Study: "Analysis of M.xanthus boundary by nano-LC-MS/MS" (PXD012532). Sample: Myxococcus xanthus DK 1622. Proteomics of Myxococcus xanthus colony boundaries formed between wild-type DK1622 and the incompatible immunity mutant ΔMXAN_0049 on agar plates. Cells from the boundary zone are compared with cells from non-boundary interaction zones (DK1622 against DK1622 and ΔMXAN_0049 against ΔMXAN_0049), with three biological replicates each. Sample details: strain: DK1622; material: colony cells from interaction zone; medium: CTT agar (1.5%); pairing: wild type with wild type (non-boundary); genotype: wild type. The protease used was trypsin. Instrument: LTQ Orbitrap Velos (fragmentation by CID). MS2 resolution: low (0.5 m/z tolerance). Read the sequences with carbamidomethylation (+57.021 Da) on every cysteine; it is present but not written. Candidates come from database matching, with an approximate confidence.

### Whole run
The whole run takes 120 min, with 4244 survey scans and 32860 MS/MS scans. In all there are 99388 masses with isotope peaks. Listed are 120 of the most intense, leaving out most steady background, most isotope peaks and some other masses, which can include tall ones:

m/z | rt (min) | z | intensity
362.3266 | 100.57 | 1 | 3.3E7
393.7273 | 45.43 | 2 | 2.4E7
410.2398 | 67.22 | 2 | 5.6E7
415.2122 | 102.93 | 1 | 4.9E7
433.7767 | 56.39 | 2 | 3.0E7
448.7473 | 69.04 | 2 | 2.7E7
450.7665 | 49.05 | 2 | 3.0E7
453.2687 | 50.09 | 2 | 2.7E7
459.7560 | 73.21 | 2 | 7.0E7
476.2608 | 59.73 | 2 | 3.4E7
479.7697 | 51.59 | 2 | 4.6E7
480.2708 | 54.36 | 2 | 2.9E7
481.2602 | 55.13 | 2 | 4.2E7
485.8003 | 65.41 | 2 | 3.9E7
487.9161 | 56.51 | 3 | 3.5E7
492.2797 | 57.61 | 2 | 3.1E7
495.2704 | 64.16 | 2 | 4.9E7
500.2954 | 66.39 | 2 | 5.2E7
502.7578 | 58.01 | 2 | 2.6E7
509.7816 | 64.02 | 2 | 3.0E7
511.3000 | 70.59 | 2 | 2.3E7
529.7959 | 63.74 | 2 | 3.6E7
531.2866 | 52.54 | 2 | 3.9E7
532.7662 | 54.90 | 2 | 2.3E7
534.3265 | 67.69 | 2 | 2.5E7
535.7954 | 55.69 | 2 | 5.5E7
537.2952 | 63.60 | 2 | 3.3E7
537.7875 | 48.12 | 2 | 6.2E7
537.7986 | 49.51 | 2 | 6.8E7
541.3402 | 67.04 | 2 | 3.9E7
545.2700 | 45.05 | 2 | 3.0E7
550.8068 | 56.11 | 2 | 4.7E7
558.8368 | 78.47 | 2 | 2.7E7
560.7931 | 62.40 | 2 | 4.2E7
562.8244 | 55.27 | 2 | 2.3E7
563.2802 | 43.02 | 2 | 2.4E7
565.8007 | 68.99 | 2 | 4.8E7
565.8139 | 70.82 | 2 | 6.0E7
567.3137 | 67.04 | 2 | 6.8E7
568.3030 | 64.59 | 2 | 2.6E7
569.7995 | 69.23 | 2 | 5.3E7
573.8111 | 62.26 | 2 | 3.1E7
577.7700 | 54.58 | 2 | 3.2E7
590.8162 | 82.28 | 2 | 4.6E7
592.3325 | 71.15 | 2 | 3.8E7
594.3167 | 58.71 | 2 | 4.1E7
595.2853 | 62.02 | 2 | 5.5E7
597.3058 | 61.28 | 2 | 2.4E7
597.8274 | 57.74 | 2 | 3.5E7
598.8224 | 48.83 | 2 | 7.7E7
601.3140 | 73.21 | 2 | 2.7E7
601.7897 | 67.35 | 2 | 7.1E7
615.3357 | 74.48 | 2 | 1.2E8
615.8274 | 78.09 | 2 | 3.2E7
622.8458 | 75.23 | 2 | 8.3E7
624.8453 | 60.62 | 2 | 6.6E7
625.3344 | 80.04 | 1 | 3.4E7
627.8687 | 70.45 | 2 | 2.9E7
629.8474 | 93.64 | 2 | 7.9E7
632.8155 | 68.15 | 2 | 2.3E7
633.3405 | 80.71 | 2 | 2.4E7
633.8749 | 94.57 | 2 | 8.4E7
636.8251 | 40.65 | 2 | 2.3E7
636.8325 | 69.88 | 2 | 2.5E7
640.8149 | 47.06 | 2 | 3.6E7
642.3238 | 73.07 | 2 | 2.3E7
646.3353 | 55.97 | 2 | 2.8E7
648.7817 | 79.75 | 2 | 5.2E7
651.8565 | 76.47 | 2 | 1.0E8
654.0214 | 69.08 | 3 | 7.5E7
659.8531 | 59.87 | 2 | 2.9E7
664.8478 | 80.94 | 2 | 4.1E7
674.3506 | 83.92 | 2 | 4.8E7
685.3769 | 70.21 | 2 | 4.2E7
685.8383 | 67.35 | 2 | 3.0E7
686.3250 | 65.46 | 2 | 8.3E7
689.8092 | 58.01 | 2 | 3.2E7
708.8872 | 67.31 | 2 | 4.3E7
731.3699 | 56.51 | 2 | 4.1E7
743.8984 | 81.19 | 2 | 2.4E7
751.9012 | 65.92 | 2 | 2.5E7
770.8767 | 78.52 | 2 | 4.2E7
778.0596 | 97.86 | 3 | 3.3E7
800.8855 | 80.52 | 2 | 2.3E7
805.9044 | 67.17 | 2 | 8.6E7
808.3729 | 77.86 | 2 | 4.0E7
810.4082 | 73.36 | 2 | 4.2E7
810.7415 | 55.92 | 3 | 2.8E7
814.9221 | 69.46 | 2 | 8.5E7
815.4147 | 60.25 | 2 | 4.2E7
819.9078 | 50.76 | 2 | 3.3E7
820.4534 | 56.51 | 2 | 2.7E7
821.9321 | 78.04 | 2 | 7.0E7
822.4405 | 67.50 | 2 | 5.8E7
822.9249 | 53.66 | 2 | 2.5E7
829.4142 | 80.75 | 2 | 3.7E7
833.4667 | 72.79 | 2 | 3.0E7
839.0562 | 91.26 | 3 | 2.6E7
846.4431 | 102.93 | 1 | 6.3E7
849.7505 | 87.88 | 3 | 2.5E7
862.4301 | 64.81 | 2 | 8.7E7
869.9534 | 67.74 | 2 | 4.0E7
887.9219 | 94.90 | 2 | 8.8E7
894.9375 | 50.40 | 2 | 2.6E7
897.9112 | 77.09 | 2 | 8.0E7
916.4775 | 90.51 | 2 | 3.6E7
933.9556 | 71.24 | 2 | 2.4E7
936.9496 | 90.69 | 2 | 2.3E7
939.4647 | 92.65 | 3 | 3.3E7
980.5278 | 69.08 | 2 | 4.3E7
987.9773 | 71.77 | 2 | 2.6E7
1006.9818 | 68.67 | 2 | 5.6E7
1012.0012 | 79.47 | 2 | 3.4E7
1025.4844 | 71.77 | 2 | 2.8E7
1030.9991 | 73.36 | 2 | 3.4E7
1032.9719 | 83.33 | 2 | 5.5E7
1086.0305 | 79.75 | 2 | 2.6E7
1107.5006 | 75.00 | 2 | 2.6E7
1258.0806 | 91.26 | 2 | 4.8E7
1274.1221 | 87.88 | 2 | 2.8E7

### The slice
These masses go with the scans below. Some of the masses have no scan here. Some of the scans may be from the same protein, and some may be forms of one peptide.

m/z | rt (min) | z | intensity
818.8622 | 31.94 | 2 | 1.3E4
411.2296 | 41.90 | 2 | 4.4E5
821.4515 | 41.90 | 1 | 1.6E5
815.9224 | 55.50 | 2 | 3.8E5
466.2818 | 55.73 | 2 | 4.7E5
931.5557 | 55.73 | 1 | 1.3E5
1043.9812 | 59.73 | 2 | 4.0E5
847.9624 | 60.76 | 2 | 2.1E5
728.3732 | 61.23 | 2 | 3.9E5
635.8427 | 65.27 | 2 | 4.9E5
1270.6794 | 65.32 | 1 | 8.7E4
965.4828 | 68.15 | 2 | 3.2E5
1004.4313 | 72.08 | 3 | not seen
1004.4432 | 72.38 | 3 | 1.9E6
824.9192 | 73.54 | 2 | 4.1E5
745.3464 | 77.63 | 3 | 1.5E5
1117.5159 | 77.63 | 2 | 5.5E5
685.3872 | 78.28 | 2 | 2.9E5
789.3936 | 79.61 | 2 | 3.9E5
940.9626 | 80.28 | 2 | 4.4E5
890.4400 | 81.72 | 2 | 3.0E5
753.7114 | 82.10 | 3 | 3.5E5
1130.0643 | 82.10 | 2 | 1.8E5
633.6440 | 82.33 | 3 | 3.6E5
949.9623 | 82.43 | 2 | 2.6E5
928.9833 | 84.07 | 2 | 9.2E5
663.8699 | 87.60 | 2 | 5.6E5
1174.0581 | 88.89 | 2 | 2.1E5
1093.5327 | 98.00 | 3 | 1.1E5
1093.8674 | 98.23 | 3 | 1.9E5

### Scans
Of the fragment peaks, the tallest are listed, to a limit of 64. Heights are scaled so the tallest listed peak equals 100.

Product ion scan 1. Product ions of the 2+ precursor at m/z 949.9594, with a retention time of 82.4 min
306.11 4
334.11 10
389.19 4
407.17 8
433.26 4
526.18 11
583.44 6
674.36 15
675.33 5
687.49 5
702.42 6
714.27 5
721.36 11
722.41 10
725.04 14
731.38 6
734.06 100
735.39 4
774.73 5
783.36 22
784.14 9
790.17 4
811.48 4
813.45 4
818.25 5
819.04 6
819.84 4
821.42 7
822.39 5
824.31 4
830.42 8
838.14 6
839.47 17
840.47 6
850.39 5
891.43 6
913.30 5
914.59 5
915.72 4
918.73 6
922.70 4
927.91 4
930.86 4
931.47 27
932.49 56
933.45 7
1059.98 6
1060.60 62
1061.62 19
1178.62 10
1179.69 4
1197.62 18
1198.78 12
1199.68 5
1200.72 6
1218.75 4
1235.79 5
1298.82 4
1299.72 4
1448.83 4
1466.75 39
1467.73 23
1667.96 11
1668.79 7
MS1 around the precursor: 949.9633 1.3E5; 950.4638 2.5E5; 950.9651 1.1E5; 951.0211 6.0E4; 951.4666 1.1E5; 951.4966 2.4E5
Leading candidate: WFVPATHPLETWSDGR
Confidence: very strong, 99%
From: Molybdopterin oxidoreductase, iron-sulfur binding subunit (MXAN_6079, Q1CZF9)
Peaks accounted for:
y13^2+: 734.06
y9: 1060.60
y13: 1466.75
y13 M+1: 1467.73
y14^2+: 783.36
y9 M+1: 1061.62
y10: 1197.62
b7: 839.47
a6: 674.36
y13-18^2+: 725.04
y10 M+1: 1198.78
b14: 1667.96
y6: 721.36
b10: 1178.62
b2: 334.11
b14 M+1: 1668.79
b7-18: 821.42
b5-18: 583.44
b6: 702.42
b7 M+1: 840.47
y7: 850.39
a2: 306.11
a7: 811.48
b3: 433.26

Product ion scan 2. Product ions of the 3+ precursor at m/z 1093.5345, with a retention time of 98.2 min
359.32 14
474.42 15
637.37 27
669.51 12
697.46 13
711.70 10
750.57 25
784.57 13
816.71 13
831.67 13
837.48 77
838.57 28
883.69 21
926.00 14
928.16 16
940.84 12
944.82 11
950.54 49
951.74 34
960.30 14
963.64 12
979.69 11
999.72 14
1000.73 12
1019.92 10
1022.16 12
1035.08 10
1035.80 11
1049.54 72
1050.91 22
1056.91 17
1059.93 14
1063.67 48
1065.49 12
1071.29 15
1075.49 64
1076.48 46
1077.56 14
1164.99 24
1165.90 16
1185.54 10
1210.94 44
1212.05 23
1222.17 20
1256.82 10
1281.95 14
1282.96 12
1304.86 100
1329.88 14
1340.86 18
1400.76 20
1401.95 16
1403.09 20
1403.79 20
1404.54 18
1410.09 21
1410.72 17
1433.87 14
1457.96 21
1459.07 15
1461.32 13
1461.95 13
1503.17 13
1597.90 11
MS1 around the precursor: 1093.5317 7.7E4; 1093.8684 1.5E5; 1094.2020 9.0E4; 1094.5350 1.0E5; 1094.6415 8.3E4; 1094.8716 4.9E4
Leading candidate: IEGNPDHPVNQGAAGPWEQAFLLSLYDPSR
Confidence: strong, 90%
From: Molybdopterin oxidoreductase, iron-sulfur binding subunit (MXAN_6079, Q1CZF9)
Peaks accounted for:
y7: 837.48
y8: 950.54
y9: 1063.67
y7 M+1: 838.57
y5: 637.37
y6: 750.57
b14: 1400.76
b14 M+1: 1401.95
y4: 474.42
y3: 359.32
b19^2+: 999.72
b20^2+: 1035.08

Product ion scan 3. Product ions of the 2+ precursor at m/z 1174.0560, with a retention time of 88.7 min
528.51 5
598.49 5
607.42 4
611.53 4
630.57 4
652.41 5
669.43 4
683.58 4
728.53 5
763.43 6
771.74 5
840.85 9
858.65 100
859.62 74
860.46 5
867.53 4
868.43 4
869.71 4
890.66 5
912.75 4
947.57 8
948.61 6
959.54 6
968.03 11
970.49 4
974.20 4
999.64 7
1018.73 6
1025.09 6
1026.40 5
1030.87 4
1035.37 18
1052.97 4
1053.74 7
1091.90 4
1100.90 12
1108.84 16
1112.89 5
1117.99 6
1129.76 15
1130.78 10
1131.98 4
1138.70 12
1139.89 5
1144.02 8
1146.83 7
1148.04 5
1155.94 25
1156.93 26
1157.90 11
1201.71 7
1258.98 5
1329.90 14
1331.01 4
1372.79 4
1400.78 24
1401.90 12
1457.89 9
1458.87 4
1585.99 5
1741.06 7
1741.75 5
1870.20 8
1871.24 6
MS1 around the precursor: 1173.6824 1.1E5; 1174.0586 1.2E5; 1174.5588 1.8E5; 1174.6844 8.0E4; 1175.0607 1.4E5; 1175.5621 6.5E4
Leading candidate: IEGNPDHPVNQGAAGPWEQAFL
Confidence: very strong, 99%
From: Molybdopterin oxidoreductase, iron-sulfur binding subunit (MXAN_6079, Q1CZF9)
Peaks accounted for:
b14: 1400.78
b20^2+: 1035.37
b21^2+ or y21-18^2+: 1108.84
y11-17: 1129.76
b13: 1329.90
b14 M+1: 1401.90
y11-17 M+1: 1130.78
b15: 1457.89
b18: 1870.20
y8: 947.57
b17: 1741.06
b11: 1201.71
y11: 1146.83
y9: 1018.73
b7: 763.43
y21^2+: 1117.99
y8 M+1: 948.61
b9: 959.54
b18 M+1: 1871.24
a6: 598.49
b12: 1258.98
y7: 890.66
a14: 1372.79
b13 M+1: 1331.01
y5: 607.42
b15 M+1: 1458.87

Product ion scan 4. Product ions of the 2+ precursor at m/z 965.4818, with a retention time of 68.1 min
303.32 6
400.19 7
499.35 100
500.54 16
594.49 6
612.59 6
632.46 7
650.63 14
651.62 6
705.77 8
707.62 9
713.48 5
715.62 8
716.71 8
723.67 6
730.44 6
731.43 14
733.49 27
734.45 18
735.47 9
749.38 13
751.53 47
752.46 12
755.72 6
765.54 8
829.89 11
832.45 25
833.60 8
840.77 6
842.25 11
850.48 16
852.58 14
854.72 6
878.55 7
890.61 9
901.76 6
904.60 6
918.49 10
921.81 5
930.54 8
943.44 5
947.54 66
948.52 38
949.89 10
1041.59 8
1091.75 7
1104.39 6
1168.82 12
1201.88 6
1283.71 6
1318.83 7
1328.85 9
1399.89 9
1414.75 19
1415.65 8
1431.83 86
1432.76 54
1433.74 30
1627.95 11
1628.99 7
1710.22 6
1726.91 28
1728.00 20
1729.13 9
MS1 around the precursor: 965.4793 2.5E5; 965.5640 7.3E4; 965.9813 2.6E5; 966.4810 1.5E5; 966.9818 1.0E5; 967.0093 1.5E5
Leading candidate: SACVIACQAENNIPVVGK
Confidence: very strong, 99%
From: Molybdopterin oxidoreductase, iron-sulfur binding subunit (MXAN_6079, Q1CZF9)
Peaks accounted for:
y5: 499.35
b13: 1431.83
b13 M+1: 1432.76
b16: 1726.91
b16 M+1: 1728.00
b13-17: 1414.75
y5 M+1: 500.54
y11: 1168.82
b15: 1627.95
b8: 890.61
y13: 1399.89
y12: 1328.85
b13-17 M+1: 1415.65
b15 M+1: 1628.99
b12: 1318.83
b4-18: 400.19
y8: 840.77
y6: 612.59
y6-18: 594.49
y3: 303.32
b9-18: 943.44

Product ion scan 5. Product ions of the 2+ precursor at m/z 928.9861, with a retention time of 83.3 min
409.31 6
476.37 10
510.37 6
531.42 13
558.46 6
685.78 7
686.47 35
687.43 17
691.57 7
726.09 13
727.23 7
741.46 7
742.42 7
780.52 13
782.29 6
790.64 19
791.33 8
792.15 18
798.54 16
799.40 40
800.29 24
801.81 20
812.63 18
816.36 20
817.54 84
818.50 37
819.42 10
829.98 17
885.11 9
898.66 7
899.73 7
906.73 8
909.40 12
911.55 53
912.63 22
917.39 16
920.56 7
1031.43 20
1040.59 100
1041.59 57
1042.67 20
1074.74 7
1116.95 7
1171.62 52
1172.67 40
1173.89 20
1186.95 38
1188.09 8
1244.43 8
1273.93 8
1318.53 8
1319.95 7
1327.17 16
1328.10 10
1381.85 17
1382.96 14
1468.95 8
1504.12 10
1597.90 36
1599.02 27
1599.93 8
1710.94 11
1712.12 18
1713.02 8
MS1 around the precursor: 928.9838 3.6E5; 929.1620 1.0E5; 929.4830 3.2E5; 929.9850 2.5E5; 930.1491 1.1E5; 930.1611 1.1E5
Leading candidate: MENRPLALDMPLSELK
Confidence: very strong, 99%
From: Molybdopterin oxidoreductase, iron-sulfur binding subunit (MXAN_6079, Q1CZF9)
Peaks accounted for:
b9: 1040.59
y7: 817.54
b9 M+1: 1041.59
b10: 1171.62
y14^2+ or b14^2+: 799.40
b10 M+1: 1172.67
y7 M+1: 818.50
b14: 1597.90
y6: 686.47
b14 M+1: 1599.02
b7: 812.63
y6 M+1: 687.43
b12: 1381.85
b12 M+1: 1382.96
b4: 531.42
b15: 1710.94
y4: 476.37
b13: 1468.95
b6: 741.46
b12^2+: 691.57

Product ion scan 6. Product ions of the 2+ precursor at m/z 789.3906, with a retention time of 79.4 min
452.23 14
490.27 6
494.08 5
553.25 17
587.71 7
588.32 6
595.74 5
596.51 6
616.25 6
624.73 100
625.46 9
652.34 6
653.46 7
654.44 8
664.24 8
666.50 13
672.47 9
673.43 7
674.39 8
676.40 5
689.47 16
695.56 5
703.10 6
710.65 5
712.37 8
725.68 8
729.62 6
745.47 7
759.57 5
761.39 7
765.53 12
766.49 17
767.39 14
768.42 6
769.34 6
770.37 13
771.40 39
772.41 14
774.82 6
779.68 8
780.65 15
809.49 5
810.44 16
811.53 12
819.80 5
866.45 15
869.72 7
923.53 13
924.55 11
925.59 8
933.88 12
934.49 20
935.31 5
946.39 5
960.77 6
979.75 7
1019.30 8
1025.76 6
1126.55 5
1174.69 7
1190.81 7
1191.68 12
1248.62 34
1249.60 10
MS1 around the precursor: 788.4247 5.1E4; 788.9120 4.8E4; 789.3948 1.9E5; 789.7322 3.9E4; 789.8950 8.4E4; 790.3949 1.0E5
Leading candidate: SLEPGDLAELTYGGR
Confidence: very strong, 99%
From: Molybdopterin oxidoreductase, iron-sulfur binding subunit (MXAN_6079, Q1CZF9)
Peaks accounted for:
y12^2+: 624.73
y12: 1248.62
y5: 553.25
y13^2+: 689.47
y8: 866.45
prec-18^2+: 780.65
y4: 452.23
y6: 666.50
y12 M+1: 1249.60
b7: 712.37
y9^2+: 490.27
b11: 1126.55

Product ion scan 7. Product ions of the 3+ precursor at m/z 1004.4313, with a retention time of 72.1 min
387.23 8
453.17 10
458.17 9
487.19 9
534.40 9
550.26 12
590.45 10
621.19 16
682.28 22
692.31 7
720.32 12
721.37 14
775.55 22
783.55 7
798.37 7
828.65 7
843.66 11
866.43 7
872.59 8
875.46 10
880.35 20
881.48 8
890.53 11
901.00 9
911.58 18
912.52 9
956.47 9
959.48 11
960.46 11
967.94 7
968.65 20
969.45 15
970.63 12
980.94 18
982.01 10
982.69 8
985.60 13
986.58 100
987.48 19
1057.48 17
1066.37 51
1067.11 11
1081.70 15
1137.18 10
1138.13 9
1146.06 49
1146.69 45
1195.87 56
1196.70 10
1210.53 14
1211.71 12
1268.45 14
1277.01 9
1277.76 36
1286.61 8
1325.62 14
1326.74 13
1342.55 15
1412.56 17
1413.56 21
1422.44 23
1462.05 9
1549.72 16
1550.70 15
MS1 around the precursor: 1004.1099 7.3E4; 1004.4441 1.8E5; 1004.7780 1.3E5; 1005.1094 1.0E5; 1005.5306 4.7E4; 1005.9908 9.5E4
Leading candidate: APCEYVCPVN(deam)ATVHSDEGLNDMVYNR
Confidence: weak, 55%
Alternatives: APCEYVCPVNATVHSDEGLNDMVYN(deam)R (very weak, 15%); APCEYVCPVNATVHSDEGLNDMVYNR as its M+1 isotope (very weak, 10%); something else (very weak, 20%)
From: Molybdopterin oxidoreductase, iron-sulfur binding subunit (MXAN_6079, Q1CZF9)
Fragments explained for the leading candidate:
y21^2+: 1195.87
y19^2+: 1066.37
y20^2+: 1146.06
y22^2+: 1277.76
y24^2+: 1422.44
y5: 682.28
y13^2+: 775.55
y17^2+: 968.65
b7: 880.35
y25^3+: 980.94
y12: 1412.56
b5: 621.19
y13: 1549.72
y9: 1081.70
y23^2+: 1342.55
y13 M+1: 1550.70
y11: 1325.62
y10: 1210.53
b18-18^2+: 985.60
y11 M+1: 1326.74
b6: 720.32
y10 M+1: 1211.71
b8-18 or y17-18^2+: 959.48
y15^2+: 875.46
b4: 458.17
b7 M+1: 881.48
y15-18^2+: 866.43
a6: 692.31

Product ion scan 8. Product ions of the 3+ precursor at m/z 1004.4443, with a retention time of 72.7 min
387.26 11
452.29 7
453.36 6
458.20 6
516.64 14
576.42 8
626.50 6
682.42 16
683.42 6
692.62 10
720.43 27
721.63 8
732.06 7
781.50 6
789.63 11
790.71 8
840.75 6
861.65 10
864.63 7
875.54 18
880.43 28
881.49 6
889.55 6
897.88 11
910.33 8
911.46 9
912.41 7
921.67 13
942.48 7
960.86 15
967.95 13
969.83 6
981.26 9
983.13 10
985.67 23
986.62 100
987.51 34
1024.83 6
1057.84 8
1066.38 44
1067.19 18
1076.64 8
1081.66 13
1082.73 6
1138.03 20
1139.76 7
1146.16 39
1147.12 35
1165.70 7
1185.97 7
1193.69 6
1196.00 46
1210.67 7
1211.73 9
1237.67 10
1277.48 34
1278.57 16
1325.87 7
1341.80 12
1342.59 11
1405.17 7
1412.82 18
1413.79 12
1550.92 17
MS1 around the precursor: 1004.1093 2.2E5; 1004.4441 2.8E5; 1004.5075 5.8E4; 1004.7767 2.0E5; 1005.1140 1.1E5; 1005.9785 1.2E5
Leading candidate: APCEYVCPVNATVHSDEGLNDMVYNR as its M+1 isotope
Confidence: moderate, 65%
Alternatives: APCEYVCPVN(deam)ATVHSDEGLNDMVYNR (very weak, 15%); something else (very weak, 20%)
From: Molybdopterin oxidoreductase, iron-sulfur binding subunit (MXAN_6079, Q1CZF9), if the peptide is right
Fragments explained for the leading candidate:
y21^2+: 1196.00
y19^2+: 1066.38
y20^2+: 1146.16
y22^2+: 1277.48
b7: 880.43
b6: 720.43
y12 or y24-18^2+: 1412.82
y15^2+: 875.54
y5: 682.42
y9: 1081.66
y17^2+: 967.95
y23^2+: 1341.80
y7: 911.46
b9: 1076.64
y10: 1210.67
y3: 452.29
y7 M+1: 912.41
y10-17: 1193.69
y5 M+1: 683.42
b7 M+1: 881.49
b4: 458.20
y9 M+1: 1082.73

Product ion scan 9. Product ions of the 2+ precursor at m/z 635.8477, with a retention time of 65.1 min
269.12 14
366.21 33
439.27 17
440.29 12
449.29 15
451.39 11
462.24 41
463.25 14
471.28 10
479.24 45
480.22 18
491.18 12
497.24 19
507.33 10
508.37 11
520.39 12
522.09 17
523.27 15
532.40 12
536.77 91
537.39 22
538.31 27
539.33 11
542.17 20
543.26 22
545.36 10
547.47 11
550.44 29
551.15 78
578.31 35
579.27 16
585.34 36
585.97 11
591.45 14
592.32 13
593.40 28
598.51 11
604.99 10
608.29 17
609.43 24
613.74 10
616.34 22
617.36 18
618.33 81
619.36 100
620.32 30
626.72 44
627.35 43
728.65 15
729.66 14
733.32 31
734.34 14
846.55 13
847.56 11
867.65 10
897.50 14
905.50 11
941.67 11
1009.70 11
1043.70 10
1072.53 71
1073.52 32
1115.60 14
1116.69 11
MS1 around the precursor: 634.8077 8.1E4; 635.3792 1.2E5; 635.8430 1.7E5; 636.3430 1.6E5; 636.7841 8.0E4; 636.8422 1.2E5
Leading candidate: TPPELVPGNPLH
Confidence: very strong, 99%
From: Molybdopterin oxidoreductase, iron-sulfur binding subunit (MXAN_6079, Q1CZF9)
Peaks accounted for:
b6-18: 619.36
y10^2+: 536.77
y10: 1072.53
prec-18^2+: 626.72
y4-18: 462.24
y11^2+: 585.34
y3: 366.21
y10 M+1: 1073.52
y7: 733.32
b6-18 M+1: 620.32
b5: 538.31
y4: 480.22
y2: 269.12
b11: 1115.60
y8: 846.55
b5 M+1: 539.33
b9: 905.50
b11 M+1: 1116.69

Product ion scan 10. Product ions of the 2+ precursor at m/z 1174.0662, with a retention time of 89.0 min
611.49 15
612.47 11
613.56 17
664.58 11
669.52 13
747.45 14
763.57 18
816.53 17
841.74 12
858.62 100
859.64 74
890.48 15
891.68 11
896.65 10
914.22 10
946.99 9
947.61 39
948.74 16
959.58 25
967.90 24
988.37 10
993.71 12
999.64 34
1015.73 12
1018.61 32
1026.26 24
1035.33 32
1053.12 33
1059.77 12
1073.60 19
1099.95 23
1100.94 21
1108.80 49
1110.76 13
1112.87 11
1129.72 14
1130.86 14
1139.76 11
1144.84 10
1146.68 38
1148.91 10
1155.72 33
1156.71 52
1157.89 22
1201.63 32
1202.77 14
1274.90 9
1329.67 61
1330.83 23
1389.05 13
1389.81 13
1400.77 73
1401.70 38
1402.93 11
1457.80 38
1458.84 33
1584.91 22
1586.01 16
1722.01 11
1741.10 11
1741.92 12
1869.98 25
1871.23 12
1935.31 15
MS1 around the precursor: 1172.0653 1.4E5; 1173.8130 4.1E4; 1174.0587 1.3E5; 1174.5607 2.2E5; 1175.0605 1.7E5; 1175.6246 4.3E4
Same precursor as scan 3 and at about the same time. The peaks in common include that scan's b14, b15, b18, b20^2+, y7, y8, y9 and y11.
Leading candidate: IEGNPDHPVNQGAAGPWEQAFL
Confidence: very strong, 99%
From: Molybdopterin oxidoreductase, iron-sulfur binding subunit (MXAN_6079, Q1CZF9)
Peaks accounted for:
b14: 1400.77
b13: 1329.67
b21^2+ or y21-18^2+: 1108.80
y8: 947.61
y11: 1146.68
b14 M+1: 1401.70
b15: 1457.80
b19^2+: 999.64
y20^2+: 1053.12
b15 M+1: 1458.84
y9: 1018.61
b20^2+: 1035.33
b11: 1201.63
b18: 1869.98
b9: 959.58
b13 M+1: 1330.83
y15: 1584.91
b10: 1073.60
b7: 763.57
y8 M+1: 948.74
y15 M+1: 1586.01
y7: 890.48
b11 M+1: 1202.77
y19-18^2+: 1015.73
y16: 1722.01

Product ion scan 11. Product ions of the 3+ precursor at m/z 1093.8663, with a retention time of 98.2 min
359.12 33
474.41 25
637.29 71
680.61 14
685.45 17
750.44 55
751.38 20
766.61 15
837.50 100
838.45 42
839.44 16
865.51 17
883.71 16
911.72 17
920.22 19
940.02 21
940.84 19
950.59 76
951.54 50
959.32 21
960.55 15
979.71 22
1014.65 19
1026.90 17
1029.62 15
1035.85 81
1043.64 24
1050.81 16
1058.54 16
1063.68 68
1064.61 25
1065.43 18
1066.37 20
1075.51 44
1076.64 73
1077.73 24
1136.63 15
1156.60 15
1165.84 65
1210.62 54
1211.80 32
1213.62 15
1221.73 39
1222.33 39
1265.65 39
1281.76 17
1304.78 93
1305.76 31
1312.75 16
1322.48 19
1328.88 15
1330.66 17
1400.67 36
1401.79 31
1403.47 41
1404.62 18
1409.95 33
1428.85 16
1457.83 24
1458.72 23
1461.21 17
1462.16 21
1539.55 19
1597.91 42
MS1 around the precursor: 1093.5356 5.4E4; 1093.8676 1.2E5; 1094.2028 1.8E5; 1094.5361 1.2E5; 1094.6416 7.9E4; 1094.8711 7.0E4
Leading candidate: IEGN(deam)PDHPVNQGAAGPWEQAFLLSLYDPSR
Confidence: very weak, 35%
Alternatives: IEGNPDHPVN(deam)QGAAGPWEQAFLLSLYDPSR (very weak, 20%); IEGNPDHPVNQ(deam)GAAGPWEQAFLLSLYDPSR (very weak, 20%); something else (very weak, 25%)
From: Molybdopterin oxidoreductase, iron-sulfur binding subunit (MXAN_6079, Q1CZF9), if the peptide is right
Fragments explained for the leading candidate:
y7: 837.50
b20^2+: 1035.85
y8: 950.59
y5: 637.29
y9: 1063.68
b22^2+: 1165.84
y6: 750.44
y10: 1210.62
y8 M+1: 951.54
y7 M+1: 838.45
b24^2+: 1265.65
b23^2+: 1222.33
y3: 359.12
y12: 1409.95
y10 M+1: 1211.80
y9 M+1: 1064.61
y4: 474.41
y16^2+: 940.02
y6 M+1: 751.38
b25^2+: 1322.48
b27^2+: 1461.21
y15^2+: 911.72
b13: 1330.66
y11: 1281.76
b13-18: 1312.75
b22-18^2+: 1156.60

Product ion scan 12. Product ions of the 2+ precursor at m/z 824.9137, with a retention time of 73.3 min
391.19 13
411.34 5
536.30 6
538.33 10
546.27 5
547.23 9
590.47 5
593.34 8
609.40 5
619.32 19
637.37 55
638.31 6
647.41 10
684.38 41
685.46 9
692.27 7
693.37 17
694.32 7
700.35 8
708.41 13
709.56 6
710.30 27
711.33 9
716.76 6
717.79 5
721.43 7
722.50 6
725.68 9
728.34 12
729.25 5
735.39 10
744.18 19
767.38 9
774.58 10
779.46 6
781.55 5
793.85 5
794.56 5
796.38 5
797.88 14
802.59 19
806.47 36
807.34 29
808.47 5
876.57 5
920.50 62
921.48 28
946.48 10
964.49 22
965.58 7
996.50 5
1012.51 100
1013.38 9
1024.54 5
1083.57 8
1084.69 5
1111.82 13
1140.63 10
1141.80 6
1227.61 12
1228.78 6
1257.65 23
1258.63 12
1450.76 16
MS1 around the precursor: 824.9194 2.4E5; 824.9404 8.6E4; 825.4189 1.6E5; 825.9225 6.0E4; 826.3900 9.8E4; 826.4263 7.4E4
Compared with scan 9, the neutral mass is about 378.13 Da heavier. Recurring here: that scan's b5. Moved by the same mass, divided by the ion's charge: scan 9's y2 to 647.41 (y6 here), y10 to 1450.76 (y14 here), y11^2+ to 774.58 (y15^2+ here).
Leading candidate: TPPELVPGNPLHYASG
Confidence: moderate, 75%
Alternatives: something else (very weak, 25%)
From: Molybdopterin oxidoreductase, iron-sulfur binding subunit (MXAN_6079, Q1CZF9), if the peptide is right
Peaks accounted for:
y10: 1012.51
b6: 637.37
b6-18: 619.32
y14: 1450.76
b13^2+: 708.41
y6: 647.41
y15^2+: 774.58
b5: 538.33
y10 M+1: 1013.38
b6 M+1: 638.31
a6: 609.40

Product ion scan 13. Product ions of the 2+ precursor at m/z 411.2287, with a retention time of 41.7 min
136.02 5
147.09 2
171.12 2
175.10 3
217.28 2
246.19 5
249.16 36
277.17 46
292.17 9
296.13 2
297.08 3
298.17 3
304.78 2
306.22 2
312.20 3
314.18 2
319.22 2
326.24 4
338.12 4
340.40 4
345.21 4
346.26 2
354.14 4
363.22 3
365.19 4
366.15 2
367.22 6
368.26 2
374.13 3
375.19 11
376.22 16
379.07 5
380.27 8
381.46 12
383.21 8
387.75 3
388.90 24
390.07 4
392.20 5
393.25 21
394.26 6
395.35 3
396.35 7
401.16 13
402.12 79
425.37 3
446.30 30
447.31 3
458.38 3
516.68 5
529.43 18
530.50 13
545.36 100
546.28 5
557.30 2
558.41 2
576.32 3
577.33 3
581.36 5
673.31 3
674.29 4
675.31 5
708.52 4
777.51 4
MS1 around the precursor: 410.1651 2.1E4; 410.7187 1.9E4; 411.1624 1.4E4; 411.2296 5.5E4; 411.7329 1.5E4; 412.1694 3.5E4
Leading candidate: LYVAEAR
Confidence: very strong, 99%
From: Molybdopterin oxidoreductase, iron-sulfur binding subunit (MXAN_6079, Q1CZF9)
Peaks accounted for:
y5: 545.36
prec-18^2+: 402.12
b2: 277.17
a2: 249.16
y4: 446.30
b3: 376.22
y3: 375.19
immonium Y: 136.02
y2: 246.19
y5 M+1: 546.28
b4: 447.31
y1: 175.10
b5: 576.32
b5-18: 558.41

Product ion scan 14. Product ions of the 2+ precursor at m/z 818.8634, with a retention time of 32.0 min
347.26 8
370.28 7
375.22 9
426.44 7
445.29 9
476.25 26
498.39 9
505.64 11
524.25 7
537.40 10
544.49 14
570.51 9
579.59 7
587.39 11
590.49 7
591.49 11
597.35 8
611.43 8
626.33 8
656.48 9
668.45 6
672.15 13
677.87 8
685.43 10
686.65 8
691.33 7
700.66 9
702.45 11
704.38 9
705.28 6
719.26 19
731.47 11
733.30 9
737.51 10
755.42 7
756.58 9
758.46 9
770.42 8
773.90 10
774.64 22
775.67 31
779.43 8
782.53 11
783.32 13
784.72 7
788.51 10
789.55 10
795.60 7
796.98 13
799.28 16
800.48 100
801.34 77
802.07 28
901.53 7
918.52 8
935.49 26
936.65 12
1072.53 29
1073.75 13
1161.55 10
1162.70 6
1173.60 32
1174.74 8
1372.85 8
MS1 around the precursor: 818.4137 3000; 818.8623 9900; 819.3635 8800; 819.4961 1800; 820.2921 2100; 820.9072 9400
Leading candidate: YTAQTHDTQDEATR
Confidence: very strong, 99%
From: Molybdopterin oxidoreductase, iron-sulfur binding subunit (MXAN_6079, Q1CZF9)
Peaks accounted for:
b7-17: 800.48
y10: 1173.60
y9: 1072.53
y8: 935.49
y4: 476.25
y6: 719.26
b7-18: 799.28
y8 M+1: 936.65
b6: 702.45
y10^2+: 587.39
y5: 591.49
b10: 1161.55
b6-17: 685.43
y13^2+: 737.51
y3: 347.26
y10 M+1: 1174.74
b8: 918.52
y12: 1372.85
b8-17: 901.53
b10 M+1: 1162.70

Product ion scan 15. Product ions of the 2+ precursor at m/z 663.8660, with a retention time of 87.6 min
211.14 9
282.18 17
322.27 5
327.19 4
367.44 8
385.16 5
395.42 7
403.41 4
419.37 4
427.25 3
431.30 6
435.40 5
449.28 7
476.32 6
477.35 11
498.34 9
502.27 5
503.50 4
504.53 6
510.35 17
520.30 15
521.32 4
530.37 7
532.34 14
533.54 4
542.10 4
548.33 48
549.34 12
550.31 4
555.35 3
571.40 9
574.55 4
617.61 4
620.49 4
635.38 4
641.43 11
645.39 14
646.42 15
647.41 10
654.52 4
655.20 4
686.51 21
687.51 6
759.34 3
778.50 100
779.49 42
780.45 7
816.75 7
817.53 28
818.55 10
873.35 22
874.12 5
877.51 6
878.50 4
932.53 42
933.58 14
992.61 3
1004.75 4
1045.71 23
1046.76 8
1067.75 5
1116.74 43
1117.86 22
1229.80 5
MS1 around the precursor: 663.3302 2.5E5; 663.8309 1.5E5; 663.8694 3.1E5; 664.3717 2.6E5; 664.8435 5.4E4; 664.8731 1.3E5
Relative to scan 5, the neutral mass is about 530.24 Da lighter. Shared peaks include scan 5's y4, y6 and y7. Moved by the same mass: that scan's b6 to 211.14 (b2 here), b7 to 282.18 (b3 here), b9 to 510.35 (b5 here), b10 to 641.43 (b6 here), b14 to 1067.75 (b10 here).
Leading candidate: PLALDMPLSELK
Confidence: very strong, 99%
From: Molybdopterin oxidoreductase, iron-sulfur binding subunit (MXAN_6079, Q1CZF9)
Peaks accounted for:
y10: 1116.74
y8: 932.53
y7: 817.53
y9: 1045.71
y10 M+1: 1117.86
y6: 686.51
b3: 282.18
b5: 510.35
y8 M+1: 933.58
b6: 641.43
y7 M+1: 818.55
b2: 211.14
y5-18: 571.40
y9 M+1: 1046.76
a4: 367.44
b4: 395.42
y6 M+1: 687.51
y4: 476.32
y11: 1229.80
b10: 1067.75

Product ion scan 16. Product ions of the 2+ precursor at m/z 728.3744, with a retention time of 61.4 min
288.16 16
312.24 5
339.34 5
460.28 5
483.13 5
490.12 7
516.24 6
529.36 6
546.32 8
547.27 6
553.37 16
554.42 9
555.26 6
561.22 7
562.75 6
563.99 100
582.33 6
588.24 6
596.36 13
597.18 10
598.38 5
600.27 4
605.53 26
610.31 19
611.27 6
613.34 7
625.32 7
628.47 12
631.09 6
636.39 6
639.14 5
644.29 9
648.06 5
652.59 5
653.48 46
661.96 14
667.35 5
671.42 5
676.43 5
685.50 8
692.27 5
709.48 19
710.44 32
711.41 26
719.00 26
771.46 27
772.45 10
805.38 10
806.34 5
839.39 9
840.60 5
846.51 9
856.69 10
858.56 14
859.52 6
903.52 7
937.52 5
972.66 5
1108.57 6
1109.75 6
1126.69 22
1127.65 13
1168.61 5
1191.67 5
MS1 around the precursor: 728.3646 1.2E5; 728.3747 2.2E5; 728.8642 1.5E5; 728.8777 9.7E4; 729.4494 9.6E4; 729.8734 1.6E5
Leading candidate: LSEPGNSPLTGDLR
Confidence: very strong, 99%
From: Molybdopterin oxidoreductase, iron-sulfur binding subunit (MXAN_6079, Q1CZF9)
Peaks accounted for:
y11^2+: 563.99
y7: 771.46
y11: 1126.69
y2: 288.16
y8: 858.56
y11 M+1: 1127.65
y12^2+: 628.47
y7 M+1: 772.45
b7: 685.50
y5: 561.22
y8 M+1: 859.52
y11-18: 1108.57
y4: 460.28
b12: 1168.61
b3-18: 312.24
b7-18: 667.35
y9: 972.66

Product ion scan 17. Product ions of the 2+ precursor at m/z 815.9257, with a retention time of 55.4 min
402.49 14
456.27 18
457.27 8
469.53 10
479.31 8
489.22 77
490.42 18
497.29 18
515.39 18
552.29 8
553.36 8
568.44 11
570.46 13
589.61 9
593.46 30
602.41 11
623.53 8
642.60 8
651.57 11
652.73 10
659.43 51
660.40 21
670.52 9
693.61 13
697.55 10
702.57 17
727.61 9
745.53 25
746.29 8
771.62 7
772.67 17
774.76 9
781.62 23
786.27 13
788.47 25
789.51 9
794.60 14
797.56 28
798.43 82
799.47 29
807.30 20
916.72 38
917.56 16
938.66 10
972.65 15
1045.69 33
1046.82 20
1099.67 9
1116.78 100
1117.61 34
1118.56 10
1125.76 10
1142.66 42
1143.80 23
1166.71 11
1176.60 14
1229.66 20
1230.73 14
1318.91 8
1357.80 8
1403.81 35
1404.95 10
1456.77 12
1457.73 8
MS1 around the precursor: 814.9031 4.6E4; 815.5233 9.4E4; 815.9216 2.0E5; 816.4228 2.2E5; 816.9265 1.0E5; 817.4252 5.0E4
Leading candidate: VQSSIAEQEGLSQVR
Confidence: very strong, 99%
From: Molybdopterin oxidoreductase, iron-sulfur binding subunit (MXAN_6079, Q1CZF9)
Peaks accounted for:
y10: 1116.78
y4: 489.22
y6: 659.43
b11: 1142.66
y8: 916.72
y13: 1403.81
y10 M+1: 1117.61
y9: 1045.69
y7: 788.47
b11 M+1: 1143.80
y6 M+1: 660.40
y9 M+1: 1046.82
b12 or y11: 1229.66
prec-18^2+: 807.30
b5-18: 497.29
b5: 515.39
y13^2+: 702.57
y8 M+1: 917.56
b9: 972.65
b14: 1456.77
y5: 602.41
b6-18: 568.44
y13 M+1: 1404.95
y7 M+1: 789.51
y10-17: 1099.67
b14 M+1: 1457.73
b13: 1357.80
y7-17: 771.62

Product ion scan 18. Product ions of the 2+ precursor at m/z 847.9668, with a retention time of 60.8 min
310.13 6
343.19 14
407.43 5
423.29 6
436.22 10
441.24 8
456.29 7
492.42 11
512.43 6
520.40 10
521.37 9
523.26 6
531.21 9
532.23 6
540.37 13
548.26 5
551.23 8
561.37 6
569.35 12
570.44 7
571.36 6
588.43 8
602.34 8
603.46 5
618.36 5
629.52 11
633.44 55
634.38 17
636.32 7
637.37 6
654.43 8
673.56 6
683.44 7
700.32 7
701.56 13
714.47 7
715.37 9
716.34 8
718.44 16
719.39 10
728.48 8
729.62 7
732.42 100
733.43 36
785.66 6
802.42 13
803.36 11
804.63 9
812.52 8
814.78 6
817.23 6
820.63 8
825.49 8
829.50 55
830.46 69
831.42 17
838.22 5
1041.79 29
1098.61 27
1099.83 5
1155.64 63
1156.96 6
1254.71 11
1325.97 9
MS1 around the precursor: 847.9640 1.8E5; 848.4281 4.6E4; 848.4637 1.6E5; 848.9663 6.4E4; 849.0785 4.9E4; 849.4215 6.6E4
Leading candidate: AVAQAVGGPAASLAGAAANK
Confidence: very strong, 99%
From: Molybdopterin oxidoreductase, iron-sulfur binding subunit (MXAN_6079, Q1CZF9)
Peaks accounted for:
y14: 1155.64
y12: 1041.79
y13: 1098.61
y17-18^2+: 718.44
b6: 540.37
y9: 802.42
a7: 569.35
y15: 1254.71
y8: 715.37
y6: 531.21
b5: 441.24
b8: 654.43
y19^2+: 812.52
y7: 602.34
b8-18: 636.32
y5-18: 456.29
b5-18: 423.29
b6-17: 523.26

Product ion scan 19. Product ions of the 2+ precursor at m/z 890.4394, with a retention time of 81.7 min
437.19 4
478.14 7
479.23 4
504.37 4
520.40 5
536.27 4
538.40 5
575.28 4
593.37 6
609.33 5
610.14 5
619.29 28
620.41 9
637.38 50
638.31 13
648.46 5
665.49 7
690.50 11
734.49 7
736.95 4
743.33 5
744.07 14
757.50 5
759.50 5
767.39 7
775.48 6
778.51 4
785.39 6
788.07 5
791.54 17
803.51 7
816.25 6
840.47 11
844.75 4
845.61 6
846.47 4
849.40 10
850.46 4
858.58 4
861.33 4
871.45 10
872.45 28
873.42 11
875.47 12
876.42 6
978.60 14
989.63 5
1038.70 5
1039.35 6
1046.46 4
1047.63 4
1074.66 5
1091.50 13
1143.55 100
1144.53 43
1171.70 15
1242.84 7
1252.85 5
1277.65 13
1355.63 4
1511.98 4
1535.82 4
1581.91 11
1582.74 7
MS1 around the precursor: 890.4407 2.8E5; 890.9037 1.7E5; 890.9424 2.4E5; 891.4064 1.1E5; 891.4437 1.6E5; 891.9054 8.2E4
Against scan 9, this peptide measures about 509.18 Da heavier. The peaks in common include scan 9's b5. Shifted by that mass: scan 9's y2 to 778.51 (y7 here), y3 to 875.47 (y8 here), y4 to 989.63 (y9 here), y10 to 1581.91 (y15 here).
Leading candidate: TPPELVPGNPLHYASGM
Confidence: very strong, 99%
From: Molybdopterin oxidoreductase, iron-sulfur binding subunit (MXAN_6079, Q1CZF9)
Peaks accounted for:
y11: 1143.55
b6: 637.38
y11 M+1: 1144.53
b6-18: 619.29
b8: 791.54
b14^2+: 744.07
b6 M+1: 638.31
y8: 875.47
y15: 1581.91
b6-18 M+1: 620.41
y15 M+1: 1582.74
y6: 665.49
b7: 734.49
y8 M+1: 876.42
b5: 538.40
y9: 989.63
b5-18: 520.40
b12: 1252.85
y7: 778.51
y10: 1046.46

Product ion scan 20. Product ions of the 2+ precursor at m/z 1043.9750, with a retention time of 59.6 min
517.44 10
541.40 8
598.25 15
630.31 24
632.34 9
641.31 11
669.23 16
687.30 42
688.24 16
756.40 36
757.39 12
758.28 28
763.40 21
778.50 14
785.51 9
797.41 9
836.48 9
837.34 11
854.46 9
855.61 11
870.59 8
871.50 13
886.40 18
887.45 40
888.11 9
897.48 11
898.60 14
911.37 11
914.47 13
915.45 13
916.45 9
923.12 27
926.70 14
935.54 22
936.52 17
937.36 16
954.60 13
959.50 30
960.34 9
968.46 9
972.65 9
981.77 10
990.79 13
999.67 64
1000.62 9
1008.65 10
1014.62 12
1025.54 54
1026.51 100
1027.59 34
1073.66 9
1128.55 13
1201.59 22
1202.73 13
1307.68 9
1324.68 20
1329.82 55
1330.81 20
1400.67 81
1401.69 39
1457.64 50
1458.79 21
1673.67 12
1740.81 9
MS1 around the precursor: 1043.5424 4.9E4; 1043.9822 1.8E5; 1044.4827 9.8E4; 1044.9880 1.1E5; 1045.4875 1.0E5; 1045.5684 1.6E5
Relative to scan 3, this peptide measures about 260.16 Da lighter. The peaks in common include scan 3's b7, b9, b11, b13, b14, b15 and b17. Moved by the same mass: that scan's y7 to 630.31 (y5 here), y8 to 687.30 (y6 here), y9 to 758.28 (y7 here), y11 to 886.40 (y9 here).
Leading candidate: IEGNPDHPVNQGAAGPWEQA
Confidence: very strong, 99%
From: Molybdopterin oxidoreductase, iron-sulfur binding subunit (MXAN_6079, Q1CZF9)
Peaks accounted for:
b14: 1400.67
b19^2+: 999.67
b13: 1329.82
b15: 1457.64
y6: 687.30
b14 M+1: 1401.69
b9: 959.50
y7: 758.28
y18^2+: 923.12
y5: 630.31
b18^2+: 935.54
b11: 1201.59
b15 M+1: 1458.79
b7: 763.40
b13 M+1: 1330.81
y13: 1324.68
y9: 886.40
y6 M+1: 688.24
a6: 598.25
y11: 1128.55
b11 M+1: 1202.73
y10: 1014.62
y16: 1673.67
y16^2+: 837.34
b9 M+1: 960.34
b10: 1073.66
b17: 1740.81

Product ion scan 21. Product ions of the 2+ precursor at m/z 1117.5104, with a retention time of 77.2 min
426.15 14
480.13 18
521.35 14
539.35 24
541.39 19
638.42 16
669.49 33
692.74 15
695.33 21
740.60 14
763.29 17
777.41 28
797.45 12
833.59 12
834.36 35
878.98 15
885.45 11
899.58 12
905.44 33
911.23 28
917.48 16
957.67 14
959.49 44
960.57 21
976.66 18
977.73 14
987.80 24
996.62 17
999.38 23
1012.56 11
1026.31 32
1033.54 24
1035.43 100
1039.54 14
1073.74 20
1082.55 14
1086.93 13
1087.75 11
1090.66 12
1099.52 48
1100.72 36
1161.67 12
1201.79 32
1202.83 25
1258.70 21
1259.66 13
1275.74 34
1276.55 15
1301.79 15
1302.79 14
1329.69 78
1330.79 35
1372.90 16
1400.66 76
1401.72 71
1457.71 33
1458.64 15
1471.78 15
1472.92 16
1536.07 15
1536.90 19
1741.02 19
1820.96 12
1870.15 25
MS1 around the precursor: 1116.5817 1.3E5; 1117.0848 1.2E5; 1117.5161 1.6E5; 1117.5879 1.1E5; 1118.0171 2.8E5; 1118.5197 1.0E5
Compared with scan 3, this peptide measures about 113.09 Da lighter. The peaks in common include that scan's b7, b9, b11, b12, b13, b14 and b15. Moved by the same mass: that scan's y7 to 777.41 (y6 here), y8 to 834.36 (y7 here), y9 to 905.44 (y8 here), y11 to 1033.54 (y10 here).
Leading candidate: IEGNPDHPVNQGAAGPWEQAF
Confidence: very strong, 99%
From: Molybdopterin oxidoreductase, iron-sulfur binding subunit (MXAN_6079, Q1CZF9)
Peaks accounted for:
b13: 1329.69
b14: 1400.66
b14 M+1: 1401.72
b9: 959.49
b13 M+1: 1330.79
y7: 834.36
y12: 1275.74
b15: 1457.71
y8: 905.44
b11: 1201.79
y6: 777.41
y17^2+: 911.23
b11 M+1: 1202.83
y10: 1033.54
b12: 1258.70
b9 M+1: 960.57
y19^2+: 996.62
b7: 763.29
y14 M+1: 1472.92
y14: 1471.78
b15 M+1: 1458.64
y12 M+1: 1276.55
b12 M+1: 1259.66
y11: 1161.67
y17: 1820.96

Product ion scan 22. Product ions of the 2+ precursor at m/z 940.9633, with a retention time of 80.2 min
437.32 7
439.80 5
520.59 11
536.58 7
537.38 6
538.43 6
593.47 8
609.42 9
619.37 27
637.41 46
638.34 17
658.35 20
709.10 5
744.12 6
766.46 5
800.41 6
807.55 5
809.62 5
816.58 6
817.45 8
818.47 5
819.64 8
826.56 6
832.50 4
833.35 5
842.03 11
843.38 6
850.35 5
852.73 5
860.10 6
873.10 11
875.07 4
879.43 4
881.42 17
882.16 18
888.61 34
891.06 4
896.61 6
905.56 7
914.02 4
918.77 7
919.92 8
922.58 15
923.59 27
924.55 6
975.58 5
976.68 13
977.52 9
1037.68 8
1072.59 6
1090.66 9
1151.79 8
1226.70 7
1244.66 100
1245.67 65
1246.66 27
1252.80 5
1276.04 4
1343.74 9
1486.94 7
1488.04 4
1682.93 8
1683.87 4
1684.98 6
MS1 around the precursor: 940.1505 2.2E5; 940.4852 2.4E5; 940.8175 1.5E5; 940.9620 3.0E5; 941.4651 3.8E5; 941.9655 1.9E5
Against scan 19, the neutral mass is about 101.05 Da heavier. Recurring here: that scan's b5, b6 and b12. Shifted by that mass: scan 19's y6 to 766.46 (y7 here), y7 to 879.43 (y8 here), y8 to 976.68 (y9 here), y9 to 1090.66 (y10 here), y11 to 1244.66 (y12 here).
Leading candidate: TPPELVPGNPLHYASGMT
Confidence: very strong, 99%
From: Molybdopterin oxidoreductase, iron-sulfur binding subunit (MXAN_6079, Q1CZF9)
Peaks accounted for:
y12: 1244.66
y12 M+1: 1245.67
b6: 637.41
b9-17: 888.61
b6-18: 619.37
b17^2+ or y17-18^2+: 881.42
b6 M+1: 638.34
y9: 976.68
y16^2+: 842.03
y10: 1090.66
y13: 1343.74
a6: 609.42
y9 M+1: 977.52
y16: 1682.93
y12-18: 1226.70
b9: 905.56
b14: 1486.94
b5: 538.43
y10-18: 1072.59
y7: 766.46
b12: 1252.80
y8: 879.43
y16 M+1: 1683.87
b14 M+1: 1488.04

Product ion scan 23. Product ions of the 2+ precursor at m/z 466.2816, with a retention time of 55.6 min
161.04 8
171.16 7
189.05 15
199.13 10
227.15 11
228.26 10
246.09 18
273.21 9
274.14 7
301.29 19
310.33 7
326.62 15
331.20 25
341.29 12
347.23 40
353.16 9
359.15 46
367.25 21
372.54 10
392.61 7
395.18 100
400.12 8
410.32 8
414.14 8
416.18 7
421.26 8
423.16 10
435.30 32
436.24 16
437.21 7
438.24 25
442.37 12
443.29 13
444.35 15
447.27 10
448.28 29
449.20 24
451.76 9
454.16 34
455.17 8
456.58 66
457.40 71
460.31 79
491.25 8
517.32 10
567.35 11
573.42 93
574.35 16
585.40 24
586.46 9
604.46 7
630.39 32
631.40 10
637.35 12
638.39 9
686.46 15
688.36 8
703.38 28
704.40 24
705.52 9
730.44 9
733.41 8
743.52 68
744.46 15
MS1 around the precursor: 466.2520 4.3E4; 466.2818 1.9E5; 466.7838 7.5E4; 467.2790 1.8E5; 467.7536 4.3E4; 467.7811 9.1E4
Leading candidate: TSGLLITAR
Confidence: very strong, 99%
From: Molybdopterin oxidoreductase, iron-sulfur binding subunit (MXAN_6079, Q1CZF9)
Peaks accounted for:
y5: 573.42
y4: 460.31
prec-18^2+: 457.40
y7: 743.52
b4: 359.15
y3: 347.23
b6: 585.40
b3 or y2: 246.09
y5 M+1: 574.35
y7 M+1: 744.46
y6 or b7: 686.46
b2: 189.05
y4-17: 443.29
b4-18: 341.29
b6-18: 567.35
b6 M+1: 586.46
a2: 161.04
b2-18: 171.16

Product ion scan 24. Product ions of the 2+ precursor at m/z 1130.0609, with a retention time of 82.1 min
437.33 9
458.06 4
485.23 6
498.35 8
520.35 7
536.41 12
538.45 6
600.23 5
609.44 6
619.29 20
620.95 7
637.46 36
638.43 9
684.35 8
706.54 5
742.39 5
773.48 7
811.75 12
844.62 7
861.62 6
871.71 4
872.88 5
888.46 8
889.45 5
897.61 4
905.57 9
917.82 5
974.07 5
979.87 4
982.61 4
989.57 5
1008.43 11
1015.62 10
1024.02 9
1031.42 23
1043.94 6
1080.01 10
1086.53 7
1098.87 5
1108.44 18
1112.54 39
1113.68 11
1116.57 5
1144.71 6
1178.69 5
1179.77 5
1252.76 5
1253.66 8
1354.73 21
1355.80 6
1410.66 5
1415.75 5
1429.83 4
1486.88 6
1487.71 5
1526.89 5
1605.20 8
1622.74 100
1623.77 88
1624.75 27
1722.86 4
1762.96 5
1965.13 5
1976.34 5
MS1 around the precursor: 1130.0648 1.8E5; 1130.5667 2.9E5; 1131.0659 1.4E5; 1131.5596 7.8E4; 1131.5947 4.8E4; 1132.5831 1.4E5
Compared with scan 22, this peptide measures about 378.20 Da heavier. Recurring here: scan 22's b5, b6, b9, b12 and b14. Moved by the same mass, divided by the ion's charge: scan 22's y7 to 1144.71 (y11 here), y9 to 1354.73 (y13 here), y12 to 1622.74 (y16 here), y16^2+ to 1031.42 (y20^2+ here).
Leading candidate: TPPELVPGNPLHYASGMTLAGH
Confidence: very strong, 99%
From: Molybdopterin oxidoreductase, iron-sulfur binding subunit (MXAN_6079, Q1CZF9)
Peaks accounted for:
y16: 1622.74
y16 M+1: 1623.77
b6: 637.46
y20^2+: 1031.42
y13: 1354.73
b6-18: 619.29
y16^2+: 811.75
y21^2+: 1080.01
b9: 905.57
b20^2+: 1024.02
b6 M+1: 638.43
b9-17: 888.46
y5: 498.35
y9: 844.62
b5-18: 520.35
a6: 609.44
y11: 1144.71
y13 M+1: 1355.80
y17^2+: 861.62
b14: 1486.88
b5: 538.45
b13: 1415.75
b12: 1252.76
a7: 706.54
b14 M+1: 1487.71
b9-17 M+1: 889.45
y10-18: 989.57
y19^2+: 982.61

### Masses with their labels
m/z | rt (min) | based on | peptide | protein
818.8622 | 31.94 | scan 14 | YTAQTHDTQDEATR | Molybdopterin oxidoreductase, iron-sulfur binding subunit (Q1CZF9)
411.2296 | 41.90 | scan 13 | LYVAEAR | Molybdopterin oxidoreductase, iron-sulfur binding subunit (Q1CZF9)
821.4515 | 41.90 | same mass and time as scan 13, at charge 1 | LYVAEAR | Molybdopterin oxidoreductase, iron-sulfur binding subunit (Q1CZF9)
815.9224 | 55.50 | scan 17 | VQSSIAEQEGLSQVR | Molybdopterin oxidoreductase, iron-sulfur binding subunit (Q1CZF9)
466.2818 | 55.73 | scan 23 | TSGLLITAR | Molybdopterin oxidoreductase, iron-sulfur binding subunit (Q1CZF9)
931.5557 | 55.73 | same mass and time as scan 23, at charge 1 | TSGLLITAR | Molybdopterin oxidoreductase, iron-sulfur binding subunit (Q1CZF9)
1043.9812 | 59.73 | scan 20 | IEGNPDHPVNQGAAGPWEQA | Molybdopterin oxidoreductase, iron-sulfur binding subunit (Q1CZF9)
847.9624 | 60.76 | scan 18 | AVAQAVGGPAASLAGAAANK | Molybdopterin oxidoreductase, iron-sulfur binding subunit (Q1CZF9)
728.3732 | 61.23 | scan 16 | LSEPGNSPLTGDLR | Molybdopterin oxidoreductase, iron-sulfur binding subunit (Q1CZF9)
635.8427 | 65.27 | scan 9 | TPPELVPGNPLH | Molybdopterin oxidoreductase, iron-sulfur binding subunit (Q1CZF9)
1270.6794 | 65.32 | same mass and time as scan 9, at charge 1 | TPPELVPGNPLH | Molybdopterin oxidoreductase, iron-sulfur binding subunit (Q1CZF9)
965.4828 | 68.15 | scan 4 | SACVIACQAENNIPVVGK | Molybdopterin oxidoreductase, iron-sulfur binding subunit (Q1CZF9)
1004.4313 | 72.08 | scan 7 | APCEYVCPVN(deam)ATVHSDEGLNDMVYNR (modification uncertain) | Molybdopterin oxidoreductase, iron-sulfur binding subunit (Q1CZF9)
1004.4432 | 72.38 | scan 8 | APCEYVCPVNATVHSDEGLNDMVYNR as its M+1 isotope (uncertain) | Molybdopterin oxidoreductase, iron-sulfur binding subunit (Q1CZF9), if the peptide is right
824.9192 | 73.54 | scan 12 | TPPELVPGNPLHYASG (uncertain) | Molybdopterin oxidoreductase, iron-sulfur binding subunit (Q1CZF9), if the peptide is right
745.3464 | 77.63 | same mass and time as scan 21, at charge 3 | IEGNPDHPVNQGAAGPWEQAF | Molybdopterin oxidoreductase, iron-sulfur binding subunit (Q1CZF9)
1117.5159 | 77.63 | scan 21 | IEGNPDHPVNQGAAGPWEQAF | Molybdopterin oxidoreductase, iron-sulfur binding subunit (Q1CZF9)
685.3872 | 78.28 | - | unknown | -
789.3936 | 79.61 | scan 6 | SLEPGDLAELTYGGR | Molybdopterin oxidoreductase, iron-sulfur binding subunit (Q1CZF9)
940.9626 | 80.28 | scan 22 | TPPELVPGNPLHYASGMT | Molybdopterin oxidoreductase, iron-sulfur binding subunit (Q1CZF9)
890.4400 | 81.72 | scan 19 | TPPELVPGNPLHYASGM | Molybdopterin oxidoreductase, iron-sulfur binding subunit (Q1CZF9)
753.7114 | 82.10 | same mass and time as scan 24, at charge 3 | TPPELVPGNPLHYASGMTLAGH | Molybdopterin oxidoreductase, iron-sulfur binding subunit (Q1CZF9)
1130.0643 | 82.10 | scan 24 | TPPELVPGNPLHYASGMTLAGH | Molybdopterin oxidoreductase, iron-sulfur binding subunit (Q1CZF9)
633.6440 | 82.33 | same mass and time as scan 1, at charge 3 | WFVPATHPLETWSDGR | Molybdopterin oxidoreductase, iron-sulfur binding subunit (Q1CZF9)
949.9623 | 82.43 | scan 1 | WFVPATHPLETWSDGR | Molybdopterin oxidoreductase, iron-sulfur binding subunit (Q1CZF9)
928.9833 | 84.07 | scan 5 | MENRPLALDMPLSELK | Molybdopterin oxidoreductase, iron-sulfur binding subunit (Q1CZF9)
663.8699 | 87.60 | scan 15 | PLALDMPLSELK | Molybdopterin oxidoreductase, iron-sulfur binding subunit (Q1CZF9)
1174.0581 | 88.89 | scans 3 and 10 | IEGNPDHPVNQGAAGPWEQAFL | Molybdopterin oxidoreductase, iron-sulfur binding subunit (Q1CZF9)
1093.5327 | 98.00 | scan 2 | IEGNPDHPVNQGAAGPWEQAFLLSLYDPSR | Molybdopterin oxidoreductase, iron-sulfur binding subunit (Q1CZF9)
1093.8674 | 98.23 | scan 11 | IEGN(deam)PDHPVNQGAAGPWEQAFLLSLYDPSR (only a guess) | Molybdopterin oxidoreductase, iron-sulfur binding subunit (Q1CZF9), if the peptide is right

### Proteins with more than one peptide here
- Scans 1, 2, 3, 4, 5, 6, 7, 9, 10, 13, 14, 15, 16, 17, 18, 19, 20, 21, 22, 23 and 24: 20 peptides of Molybdopterin oxidoreductase, iron-sulfur binding subunit (MXAN_6079, Q1CZF9). These scans cover residues 123-153, 160-189, 228-241, 256-269, 324-330, 355-374, 433-447, 511-526, 674-688, 763-778, 833-850 and 890-915 of its 1064 residues. Scans 8, 11 and 12 may belong here too.